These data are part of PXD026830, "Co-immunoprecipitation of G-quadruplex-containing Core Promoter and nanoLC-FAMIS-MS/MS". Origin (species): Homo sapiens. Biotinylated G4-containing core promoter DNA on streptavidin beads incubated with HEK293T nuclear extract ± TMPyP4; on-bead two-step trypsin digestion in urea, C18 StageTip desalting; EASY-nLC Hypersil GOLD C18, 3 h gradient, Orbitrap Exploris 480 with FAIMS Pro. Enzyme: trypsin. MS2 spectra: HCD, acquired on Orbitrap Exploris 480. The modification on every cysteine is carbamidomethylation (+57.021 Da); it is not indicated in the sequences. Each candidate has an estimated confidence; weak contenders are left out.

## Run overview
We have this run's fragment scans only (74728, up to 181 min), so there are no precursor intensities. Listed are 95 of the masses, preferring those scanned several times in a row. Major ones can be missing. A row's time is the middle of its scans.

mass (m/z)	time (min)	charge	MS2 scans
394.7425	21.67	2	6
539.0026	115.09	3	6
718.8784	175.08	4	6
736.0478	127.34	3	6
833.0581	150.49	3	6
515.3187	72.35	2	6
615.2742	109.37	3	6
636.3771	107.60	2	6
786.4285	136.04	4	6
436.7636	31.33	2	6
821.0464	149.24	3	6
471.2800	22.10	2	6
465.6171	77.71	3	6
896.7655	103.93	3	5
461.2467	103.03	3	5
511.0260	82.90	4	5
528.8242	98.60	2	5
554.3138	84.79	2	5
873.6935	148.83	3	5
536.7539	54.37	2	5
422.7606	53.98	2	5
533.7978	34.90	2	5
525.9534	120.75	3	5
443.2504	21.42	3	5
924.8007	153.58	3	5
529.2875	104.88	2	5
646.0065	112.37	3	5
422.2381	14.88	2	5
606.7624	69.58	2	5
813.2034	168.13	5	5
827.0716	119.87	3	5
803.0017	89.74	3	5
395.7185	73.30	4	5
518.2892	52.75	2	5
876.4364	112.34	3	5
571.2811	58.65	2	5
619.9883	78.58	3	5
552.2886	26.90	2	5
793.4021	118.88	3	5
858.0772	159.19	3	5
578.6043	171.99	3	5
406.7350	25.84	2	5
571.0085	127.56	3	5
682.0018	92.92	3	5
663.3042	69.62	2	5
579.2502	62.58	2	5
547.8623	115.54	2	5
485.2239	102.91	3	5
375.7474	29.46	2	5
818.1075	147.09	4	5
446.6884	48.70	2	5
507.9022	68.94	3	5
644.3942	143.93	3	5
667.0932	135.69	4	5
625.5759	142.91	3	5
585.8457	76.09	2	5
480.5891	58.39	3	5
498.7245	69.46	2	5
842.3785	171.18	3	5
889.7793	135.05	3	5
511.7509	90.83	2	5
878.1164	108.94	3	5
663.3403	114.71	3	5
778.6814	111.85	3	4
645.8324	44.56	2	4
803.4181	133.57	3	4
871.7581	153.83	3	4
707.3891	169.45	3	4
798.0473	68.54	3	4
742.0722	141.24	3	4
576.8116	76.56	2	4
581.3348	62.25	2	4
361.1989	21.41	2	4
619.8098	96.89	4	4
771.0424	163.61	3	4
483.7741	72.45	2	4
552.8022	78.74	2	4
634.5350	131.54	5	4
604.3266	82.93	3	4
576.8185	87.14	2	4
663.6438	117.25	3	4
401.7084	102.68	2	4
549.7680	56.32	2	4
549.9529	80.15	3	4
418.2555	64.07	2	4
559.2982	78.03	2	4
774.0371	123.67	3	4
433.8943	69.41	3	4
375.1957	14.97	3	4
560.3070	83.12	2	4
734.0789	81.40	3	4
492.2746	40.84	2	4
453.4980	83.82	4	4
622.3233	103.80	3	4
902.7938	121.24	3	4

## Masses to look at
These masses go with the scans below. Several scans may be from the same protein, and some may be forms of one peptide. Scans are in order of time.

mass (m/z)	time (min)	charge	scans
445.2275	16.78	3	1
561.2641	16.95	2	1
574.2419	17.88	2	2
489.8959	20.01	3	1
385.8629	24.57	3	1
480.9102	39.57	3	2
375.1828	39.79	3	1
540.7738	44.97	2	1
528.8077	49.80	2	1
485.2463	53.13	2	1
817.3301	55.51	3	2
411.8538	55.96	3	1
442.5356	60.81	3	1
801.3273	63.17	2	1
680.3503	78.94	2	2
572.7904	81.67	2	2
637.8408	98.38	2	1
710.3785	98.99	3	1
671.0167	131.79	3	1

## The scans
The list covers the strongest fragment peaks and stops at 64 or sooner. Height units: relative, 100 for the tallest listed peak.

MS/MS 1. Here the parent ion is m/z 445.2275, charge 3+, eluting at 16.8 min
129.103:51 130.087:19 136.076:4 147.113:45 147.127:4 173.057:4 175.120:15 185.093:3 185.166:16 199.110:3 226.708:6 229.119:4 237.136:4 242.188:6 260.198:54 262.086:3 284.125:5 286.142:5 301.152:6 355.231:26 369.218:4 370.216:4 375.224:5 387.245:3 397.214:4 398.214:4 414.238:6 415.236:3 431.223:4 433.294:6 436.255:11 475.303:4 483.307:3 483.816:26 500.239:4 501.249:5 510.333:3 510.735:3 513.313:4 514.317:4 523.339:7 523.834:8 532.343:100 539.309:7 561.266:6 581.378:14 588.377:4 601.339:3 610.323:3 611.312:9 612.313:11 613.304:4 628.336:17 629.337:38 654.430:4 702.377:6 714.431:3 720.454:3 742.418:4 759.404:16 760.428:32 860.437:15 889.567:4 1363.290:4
Call: LVTCTGYHQVR (very likely)
Protein: WD repeat-containing protein 74 (WDR74, Q6RFH5)
Assignments: 136.076: immonium Y | 175.120: y1 | 185.166: a2 | 510.735: y8++ | 539.309: y4 | 561.266: y9++ | 702.377: y5 | 759.404: y6 | 860.437: y7
Likely interfering peptide: KGDIVDIK (2+), giving 147.113: y1 | 260.198: y2 | 301.152: b3 | 375.224: y3 | 414.238: b4 | 628.336: b6

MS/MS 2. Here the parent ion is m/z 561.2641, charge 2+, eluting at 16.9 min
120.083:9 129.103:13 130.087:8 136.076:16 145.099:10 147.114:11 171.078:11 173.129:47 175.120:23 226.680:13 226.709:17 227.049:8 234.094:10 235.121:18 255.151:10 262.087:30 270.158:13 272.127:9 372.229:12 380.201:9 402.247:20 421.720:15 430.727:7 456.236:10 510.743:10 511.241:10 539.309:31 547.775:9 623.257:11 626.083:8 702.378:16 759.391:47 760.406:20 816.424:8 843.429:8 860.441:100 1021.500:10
Against scan 1, the neutral mass is about 212.15 Da lighter. The peaks in common include that scan's y1, y4, y5, y6, y7 and y8++.
Call: TCTGYHQVR (near certain)
Protein: WD repeat-containing protein 74 (WDR74, Q6RFH5)
Assignments: 136.076: immonium Y | 175.120: y1 | 234.094: a2 | 262.087: b2 | 270.158: y4++ | 380.201: y6++ | 402.247: y3 | 421.720: y7-H2O++ | 430.727: y7++ | 510.743: y8++ | 511.241: y8++ 13C | 539.309: y4 | 702.378: y5 | 759.391: y6 | 843.429: y7-NH3 | 860.441: y7

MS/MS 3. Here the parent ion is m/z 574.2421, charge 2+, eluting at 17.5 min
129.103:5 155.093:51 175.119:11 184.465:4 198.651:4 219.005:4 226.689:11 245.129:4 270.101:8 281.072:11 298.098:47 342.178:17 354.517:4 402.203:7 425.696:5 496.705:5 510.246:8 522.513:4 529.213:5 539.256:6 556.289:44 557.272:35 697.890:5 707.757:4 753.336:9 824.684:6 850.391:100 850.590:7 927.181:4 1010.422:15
Call: HCPGGEGMFR (near certain)
Protein: WD repeat-containing protein 74 (WDR74, Q6RFH5)
Assignments: 175.119: y1 | 270.101: a2 | 298.098: b2 | 425.696: y8++ | 496.705: y9-H2O++ | 510.246: y4 | 529.213: int PGGEGM | 753.336: y7 | 850.391: y8 | 1010.422: y9

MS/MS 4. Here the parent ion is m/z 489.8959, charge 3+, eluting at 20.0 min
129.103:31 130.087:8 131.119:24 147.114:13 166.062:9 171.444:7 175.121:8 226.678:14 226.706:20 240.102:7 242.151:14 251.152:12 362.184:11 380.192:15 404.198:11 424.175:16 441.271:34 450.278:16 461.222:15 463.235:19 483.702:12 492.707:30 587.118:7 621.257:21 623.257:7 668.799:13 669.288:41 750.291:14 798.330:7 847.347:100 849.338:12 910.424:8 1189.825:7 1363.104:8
Call: LQEIHPECGPCK (near certain)
Protein: General transcription factor 3C polypeptide 1 (GTF3C1, Q12789)
Assignments: 129.103: y1-H2O | 130.087: y1-NH3 | 147.114: y1 | 242.151: b2 | 251.152: int IH | 362.184: int EIH-H2O | 380.192: int EIH | 404.198: y3 | 424.175: y7++ | 461.222: y4 | 483.702: y8-H2O++ | 492.707: y8++ | 621.257: y5 | 668.799: y11-H2O++ | 669.288: y11-NH3++ | 750.291: y6 | 847.347: y7

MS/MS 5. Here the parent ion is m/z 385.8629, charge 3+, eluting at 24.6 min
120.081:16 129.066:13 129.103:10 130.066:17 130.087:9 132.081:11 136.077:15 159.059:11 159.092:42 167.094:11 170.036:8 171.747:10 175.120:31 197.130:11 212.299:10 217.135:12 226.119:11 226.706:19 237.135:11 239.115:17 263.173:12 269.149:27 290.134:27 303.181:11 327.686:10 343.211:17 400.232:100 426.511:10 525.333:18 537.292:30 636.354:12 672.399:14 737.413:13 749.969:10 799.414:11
Call: MWTTVHPGAR (near certain)
Protein: UL16-binding protein 2 (ULBP2, Q9BZM5) (or a close relative)
Assignments: 129.066: int GA | 159.092: immonium W | 175.120: y1 | 226.119: int PGA | 237.135: int VH | 269.149: y5++ | 290.134: a2 | 303.181: y3 | 400.232: y4 | 537.292: y5 | 636.354: y6 | 737.413: y7

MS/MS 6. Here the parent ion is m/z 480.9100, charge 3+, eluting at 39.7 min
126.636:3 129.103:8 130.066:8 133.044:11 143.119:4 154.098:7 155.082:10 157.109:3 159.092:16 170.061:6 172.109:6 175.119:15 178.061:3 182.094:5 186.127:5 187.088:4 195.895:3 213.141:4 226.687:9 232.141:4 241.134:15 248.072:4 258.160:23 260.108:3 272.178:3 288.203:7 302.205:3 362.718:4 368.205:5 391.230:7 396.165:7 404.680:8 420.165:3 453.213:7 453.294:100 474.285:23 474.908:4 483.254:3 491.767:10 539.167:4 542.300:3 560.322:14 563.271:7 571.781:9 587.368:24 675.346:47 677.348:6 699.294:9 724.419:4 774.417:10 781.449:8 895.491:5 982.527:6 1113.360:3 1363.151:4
Call: QAVCSNGHIWLR (near certain)
Protein: General transcription factor 3C polypeptide 4 (GTF3C4, Q9UKN8)
Assignments: 133.044: immonium C(cam) | 157.109: y1-H2O | 159.092: immonium W | 172.109: a2 | 175.119: y1 | 182.094: b2-H2O | 288.203: y2 | 362.718: y5++ | 391.230: y6++ | 396.165: int SNGH | 474.285: y3 | 474.908: parent-H2O+++ | 483.254: y8-NH3++ | 491.767: y8++ | 563.271: y9-NH3++ | 571.781: y9++ | 587.368: y4 | 699.294: b7-H2O | 781.449: y6 | 895.491: y7 | 982.527: y8

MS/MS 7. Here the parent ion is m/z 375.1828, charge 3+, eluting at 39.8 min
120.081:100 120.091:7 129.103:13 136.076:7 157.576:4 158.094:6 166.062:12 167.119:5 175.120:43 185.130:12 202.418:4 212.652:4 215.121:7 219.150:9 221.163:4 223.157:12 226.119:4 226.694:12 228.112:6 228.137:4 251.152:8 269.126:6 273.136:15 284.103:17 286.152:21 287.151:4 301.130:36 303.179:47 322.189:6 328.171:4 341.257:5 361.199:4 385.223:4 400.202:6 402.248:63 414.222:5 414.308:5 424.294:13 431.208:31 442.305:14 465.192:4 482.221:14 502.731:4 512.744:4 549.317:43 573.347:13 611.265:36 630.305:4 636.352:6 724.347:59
Call: VYHIECFR (near certain)
Protein: Insulin gene enhancer protein ISL-2 (ISL2, Q96A47) (or a close relative)
Assignments: 120.081: immonium F | 136.076: immonium Y | 158.094: y1-NH3 | 175.120: y1 | 223.157: int HI-CO | 251.152: int HI | 273.136: int YH-CO | 301.130: int YH | 322.189: y2 | 400.202: b3 | 431.208: y6++ | 465.192: y3-NH3 | 482.221: y3 | 512.744: y7++ | 611.265: y4 | 724.347: y5

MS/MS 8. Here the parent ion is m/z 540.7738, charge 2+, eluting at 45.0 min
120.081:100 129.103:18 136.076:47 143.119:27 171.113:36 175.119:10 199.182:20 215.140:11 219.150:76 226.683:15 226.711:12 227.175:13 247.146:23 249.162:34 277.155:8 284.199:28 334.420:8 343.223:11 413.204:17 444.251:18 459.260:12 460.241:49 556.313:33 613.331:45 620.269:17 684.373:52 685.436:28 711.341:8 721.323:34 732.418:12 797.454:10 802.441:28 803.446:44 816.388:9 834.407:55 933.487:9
Call: FVLTCPSEK (near certain)
Protein: Arf-GAP with dual PH domain-containing protein 2 (ADAP2, Q9NPF8)
Assignments: 120.081: immonium F | 129.103: y1-H2O | 219.150: a2 | 247.146: b2 | 460.241: y4 | 620.269: y5 | 721.323: y6 | 816.388: y7-H2O | 834.407: y7 | 933.487: y8

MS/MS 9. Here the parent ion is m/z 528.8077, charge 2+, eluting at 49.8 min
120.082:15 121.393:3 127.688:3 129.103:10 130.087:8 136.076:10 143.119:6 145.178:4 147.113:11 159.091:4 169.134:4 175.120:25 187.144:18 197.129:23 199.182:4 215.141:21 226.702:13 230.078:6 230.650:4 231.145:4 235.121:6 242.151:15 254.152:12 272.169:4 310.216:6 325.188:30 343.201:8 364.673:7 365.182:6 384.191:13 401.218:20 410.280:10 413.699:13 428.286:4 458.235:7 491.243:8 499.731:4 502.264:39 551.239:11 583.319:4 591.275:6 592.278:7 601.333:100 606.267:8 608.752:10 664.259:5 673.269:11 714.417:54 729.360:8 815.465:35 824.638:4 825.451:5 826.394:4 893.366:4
Call: AGLTIVTPER (near certain)
Protein: Arf-GAP with dual PH domain-containing protein 2 (ADAP2, Q9NPF8)
Assignments: 175.120: y1 | 187.144: int LT-CO | 197.129: int LT-H2O | 215.141: int LT | 242.151: b3 | 325.188: b4-H2O | 343.201: b4 | 384.191: y3-NH3 | 401.218: y3 | 502.264: y4 | 583.319: y5-H2O | 601.333: y5 | 714.417: y6 | 815.465: y7

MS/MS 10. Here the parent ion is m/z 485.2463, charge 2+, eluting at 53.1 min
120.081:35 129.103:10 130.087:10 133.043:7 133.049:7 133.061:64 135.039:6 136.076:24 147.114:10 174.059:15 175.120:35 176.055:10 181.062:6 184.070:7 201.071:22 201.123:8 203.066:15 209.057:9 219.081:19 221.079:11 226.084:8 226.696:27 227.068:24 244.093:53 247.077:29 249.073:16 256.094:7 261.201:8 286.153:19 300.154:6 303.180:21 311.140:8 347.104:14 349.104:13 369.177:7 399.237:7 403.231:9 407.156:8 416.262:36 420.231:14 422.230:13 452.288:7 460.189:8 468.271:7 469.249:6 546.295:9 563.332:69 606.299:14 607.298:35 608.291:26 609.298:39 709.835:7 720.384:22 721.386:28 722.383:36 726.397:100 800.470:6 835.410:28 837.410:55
Call: DQYFLQR (likely)
Protein: Serine/threonine-protein kinase 10 (STK10, O94804), if the peptide is right
Assignments: 120.081: immonium F | 136.076: immonium Y | 175.120: y1 | 226.084: b2-H2O | 227.068: b2-NH3 | 244.093: b2 | 286.153: y2-NH3 | 303.180: y2 | 311.140: int YF | 399.237: y3-NH3 | 407.156: b3 | 416.262: y3 | 563.332: y4 | 726.397: y5

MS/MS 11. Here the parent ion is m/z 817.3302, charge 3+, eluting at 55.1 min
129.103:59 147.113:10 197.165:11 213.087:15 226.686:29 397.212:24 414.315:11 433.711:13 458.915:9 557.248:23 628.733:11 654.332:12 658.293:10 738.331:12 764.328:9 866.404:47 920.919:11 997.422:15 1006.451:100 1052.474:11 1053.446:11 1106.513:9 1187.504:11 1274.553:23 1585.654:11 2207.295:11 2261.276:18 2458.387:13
Call: APDTGNAHCADCGAADPDWASYK (very likely)
Protein: Arf-GAP with dual PH domain-containing protein 2 (ADAP2, Q9NPF8)
Assignments: 129.103: y1-H2O | 147.113: y1 | 397.212: y3 | 433.711: y7++ | 654.332: y5 | 764.328: b8 | 866.404: y7 | 1052.474: y9

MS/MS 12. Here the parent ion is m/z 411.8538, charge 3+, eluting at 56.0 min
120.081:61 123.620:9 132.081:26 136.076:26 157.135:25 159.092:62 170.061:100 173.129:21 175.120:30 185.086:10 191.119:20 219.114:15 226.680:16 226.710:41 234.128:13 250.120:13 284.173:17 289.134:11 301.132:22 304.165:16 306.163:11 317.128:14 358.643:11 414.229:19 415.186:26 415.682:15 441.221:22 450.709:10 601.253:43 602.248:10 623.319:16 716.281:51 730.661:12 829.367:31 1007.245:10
Call: WFALDCHER (near certain)
Protein: Arf-GAP with dual PH domain-containing protein 2 (ADAP2, Q9NPF8)
Assignments: 120.081: immonium F | 159.092: immonium W | 175.120: y1 | 191.119: int FA-CO | 219.114: int FA | 301.132: y4++ | 304.165: y2 | 306.163: a2 | 358.643: y5++ | 415.186: y6++ | 441.221: y3 | 450.709: y7++ | 601.253: y4 | 716.281: y5 | 829.367: y6

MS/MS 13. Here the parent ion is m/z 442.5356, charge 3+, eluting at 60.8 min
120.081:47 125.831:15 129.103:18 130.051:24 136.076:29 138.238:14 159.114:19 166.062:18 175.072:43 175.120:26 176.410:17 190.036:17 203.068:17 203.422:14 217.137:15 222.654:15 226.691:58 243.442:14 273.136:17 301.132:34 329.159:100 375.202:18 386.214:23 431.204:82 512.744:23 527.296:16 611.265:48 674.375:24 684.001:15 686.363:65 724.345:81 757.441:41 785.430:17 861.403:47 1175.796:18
Against scan 7, this peptide measures about 202.06 Da heavier. Shared peaks include scan 7's y1, y4, y5, y6++ and y7++.
Call: DSVYHIECFR (near certain)
Protein: Insulin gene enhancer protein ISL-2 (ISL2, Q96A47)
Assignments: 120.081: immonium F | 136.076: immonium Y | 175.072: a2 | 175.120: y1 | 203.068: b2 | 273.136: int YH-CO | 301.132: int YH | 431.204: y6++ | 512.744: y7++ | 611.265: y4 | 724.345: y5 | 861.403: y6

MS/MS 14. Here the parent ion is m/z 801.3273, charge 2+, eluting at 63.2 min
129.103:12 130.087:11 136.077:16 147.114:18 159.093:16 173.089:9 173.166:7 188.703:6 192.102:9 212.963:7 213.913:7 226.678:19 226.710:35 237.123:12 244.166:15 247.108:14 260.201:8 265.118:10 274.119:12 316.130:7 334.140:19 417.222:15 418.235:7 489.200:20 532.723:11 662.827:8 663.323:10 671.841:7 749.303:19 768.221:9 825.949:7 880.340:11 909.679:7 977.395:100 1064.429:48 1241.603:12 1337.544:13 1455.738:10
Call: YTSWSPMGCDANGR (very likely)
Protein: General transcription factor 3C polypeptide 4 (GTF3C4, Q9UKN8)
Assignments: 136.077: immonium Y | 159.093: immonium W | 237.123: a2 | 247.108: b2-H2O | 265.118: b2 | 274.119: int SW | 334.140: b3-H2O | 417.222: y4 | 489.200: y9++ | 532.723: y10++ | 749.303: y7 | 880.340: y8 | 977.395: y9 | 1064.429: y10 | 1337.544: y12

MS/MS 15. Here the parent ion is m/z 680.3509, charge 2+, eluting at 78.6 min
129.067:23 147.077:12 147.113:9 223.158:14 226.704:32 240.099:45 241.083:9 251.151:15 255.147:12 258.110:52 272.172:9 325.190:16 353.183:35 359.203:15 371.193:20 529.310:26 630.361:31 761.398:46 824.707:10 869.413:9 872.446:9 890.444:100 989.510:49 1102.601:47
Call: EQLVEMTGLSPR (near certain)
Protein: Insulin gene enhancer protein ISL-2 (ISL2, Q96A47) (or a close relative)
Assignments: 240.099: b2-H2O | 241.083: b2-NH3 | 255.147: y2-NH3 | 258.110: b2 | 272.172: y2 | 353.183: b3-H2O | 359.203: y3 | 371.193: b3 | 529.310: y5 | 630.361: y6 | 761.398: y7 | 890.444: y8 | 989.510: y9 | 1102.601: y10

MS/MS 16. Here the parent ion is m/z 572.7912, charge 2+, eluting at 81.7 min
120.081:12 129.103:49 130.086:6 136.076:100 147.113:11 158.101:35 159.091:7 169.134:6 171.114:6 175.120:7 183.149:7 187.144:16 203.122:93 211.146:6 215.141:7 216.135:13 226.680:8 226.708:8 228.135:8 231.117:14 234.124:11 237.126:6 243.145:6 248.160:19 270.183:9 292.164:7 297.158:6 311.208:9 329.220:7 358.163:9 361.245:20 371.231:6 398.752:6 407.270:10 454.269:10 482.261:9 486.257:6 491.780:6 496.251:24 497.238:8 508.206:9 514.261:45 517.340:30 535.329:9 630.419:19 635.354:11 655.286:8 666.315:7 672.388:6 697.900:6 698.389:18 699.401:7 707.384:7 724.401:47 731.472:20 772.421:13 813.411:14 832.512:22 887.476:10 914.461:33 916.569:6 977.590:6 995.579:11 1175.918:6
Call: MVTDYGAFIK (near certain)
Protein: Zinc finger CCHC domain-containing protein 17 (ZCCHC17, Q9NP64)
Assignments: 120.081: immonium F | 129.103: y1-H2O | 130.086: y1-NH3 | 136.076: immonium Y | 147.113: y1 | 203.122: a2 | 231.117: b2 | 407.270: y3 | 535.329: y5 | 698.389: y6 | 813.411: y7 | 914.461: y8
Likely interfering peptide: KNPSSPLYTTLGVITK (3+), giving 243.145: b2 | 248.160: y2 | 361.245: y3 | 514.261: b5 | 517.340: y5 | 630.419: y6 | 724.401: b7 | 731.472: y7 | 832.512: y8 | 995.579: y9

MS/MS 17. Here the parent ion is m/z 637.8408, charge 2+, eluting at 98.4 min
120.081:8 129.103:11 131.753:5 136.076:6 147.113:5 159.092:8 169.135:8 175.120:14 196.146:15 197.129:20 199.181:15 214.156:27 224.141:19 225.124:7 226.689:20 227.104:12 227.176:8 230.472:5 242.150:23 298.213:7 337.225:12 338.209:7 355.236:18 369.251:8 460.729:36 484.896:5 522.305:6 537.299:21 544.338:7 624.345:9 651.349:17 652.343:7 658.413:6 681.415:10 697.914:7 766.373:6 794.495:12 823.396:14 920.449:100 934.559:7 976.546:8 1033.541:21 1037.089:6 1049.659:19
Call: QLLPGDEFSLR (near certain)
Protein: Insulin gene enhancer protein ISL-2 (ISL2, Q96A47)
Assignments: 120.081: immonium F | 175.120: y1 | 199.181: int LL-CO | 214.156: a2 | 224.141: b2-H2O | 225.124: b2-NH3 | 227.176: int LL | 242.150: b2 | 337.225: b3-H2O | 338.209: b3-NH3 | 355.236: b3 | 460.729: y8++ | 522.305: y4 | 624.345: b6 | 651.349: y5 | 766.373: y6 | 823.396: y7 | 920.449: y8 | 1033.541: y9

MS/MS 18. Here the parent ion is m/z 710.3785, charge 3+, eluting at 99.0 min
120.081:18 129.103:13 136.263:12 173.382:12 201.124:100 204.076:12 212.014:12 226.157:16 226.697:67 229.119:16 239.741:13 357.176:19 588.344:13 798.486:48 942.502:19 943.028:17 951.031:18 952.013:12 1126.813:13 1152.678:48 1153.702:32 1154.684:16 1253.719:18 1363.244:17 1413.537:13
Call: DIQLENYTPKEPLTLQAR (very likely)
Protein: UL16-binding protein 2 (ULBP2, Q9BZM5) (or a close relative)
Assignments: 201.124: a2 | 226.157: int PK | 229.119: b2 | 357.176: b3 | 588.344: y5 | 798.486: y7 | 942.502: b16++ | 1152.678: y10 | 1253.719: y11

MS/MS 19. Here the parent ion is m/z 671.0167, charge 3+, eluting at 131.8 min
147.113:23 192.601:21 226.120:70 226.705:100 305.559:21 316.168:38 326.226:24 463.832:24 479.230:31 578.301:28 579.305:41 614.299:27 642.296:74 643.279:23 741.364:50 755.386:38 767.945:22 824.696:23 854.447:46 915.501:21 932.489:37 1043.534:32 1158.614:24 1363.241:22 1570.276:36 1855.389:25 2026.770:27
Call: VPAFYYIPQANDCLVLK (very likely)
Protein: Arf-GAP with dual PH domain-containing protein 2 (ADAP2, Q9NPF8)
Assignments: 147.113: y1 | 316.168: int PAF | 479.230: int PAFY | 578.301: b5 | 579.305: y10++ | 642.296: int PAFYY | 741.364: b6 | 854.447: b7 | 932.489: y8

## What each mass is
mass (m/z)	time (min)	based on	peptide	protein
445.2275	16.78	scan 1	LVTCTGYHQVR	WDR74
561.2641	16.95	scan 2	TCTGYHQVR	WDR74
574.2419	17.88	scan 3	HCPGGEGMFR	WDR74
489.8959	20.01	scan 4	LQEIHPECGPCK	GTF3C1
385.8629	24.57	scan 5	MWTTVHPGAR	ULBP2 (or a close relative)
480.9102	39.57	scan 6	QAVCSNGHIWLR	GTF3C4
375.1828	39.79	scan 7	VYHIECFR	ISL2 (or a close relative)
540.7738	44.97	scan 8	FVLTCPSEK	ADAP2
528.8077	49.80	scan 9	AGLTIVTPER	ADAP2
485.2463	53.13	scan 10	DQYFLQR (uncertain)	STK10, if the peptide is right
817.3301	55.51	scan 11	APDTGNAHCADCGAADPDWASYK	ADAP2
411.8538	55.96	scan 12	WFALDCHER	ADAP2
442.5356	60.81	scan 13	DSVYHIECFR	ISL2
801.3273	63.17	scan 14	YTSWSPMGCDANGR	GTF3C4
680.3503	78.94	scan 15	EQLVEMTGLSPR	ISL2 (or a close relative)
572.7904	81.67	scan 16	MVTDYGAFIK	ZCCHC17
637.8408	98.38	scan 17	QLLPGDEFSLR	ISL2
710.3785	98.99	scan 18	DIQLENYTPKEPLTLQAR	ULBP2 (or a close relative)
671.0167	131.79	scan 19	VPAFYYIPQANDCLVLK	ADAP2

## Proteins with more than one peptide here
- Scans 1, 2 and 3: 3 peptides of WD repeat-containing protein 74 (WDR74, Q6RFH5). These scans cover residues 82-91 and 198-208 of its 385 residues.
- Scans 5 and 18: 2 peptides of UL16-binding protein 2 (ULBP2, Q9BZM5). These scans cover residues 107-124 and 157-166 of its 246 residues. Each could also come from a close relative.
- Scans 6 and 14: 2 peptides of General transcription factor 3C polypeptide 4 (GTF3C4, Q9UKN8). These scans cover residues 166-179 and 761-772 of its 822 residues.
- Scans 7, 13, 15 and 17: 4 peptides of Insulin gene enhancer protein ISL-2 (ISL2, Q96A47). These scans cover residues 107-116, 123-133 and 222-233 of its 359 residues. 2 of the peptides could also come from a close relative.
- Scans 8, 9, 11, 12 and 19: 5 peptides of Arf-GAP with dual PH domain-containing protein 2 (ADAP2, Q9NPF8). These scans cover residues 17-39, 93-109, 277-285, 328-337 and 339-347 of its 381 residues.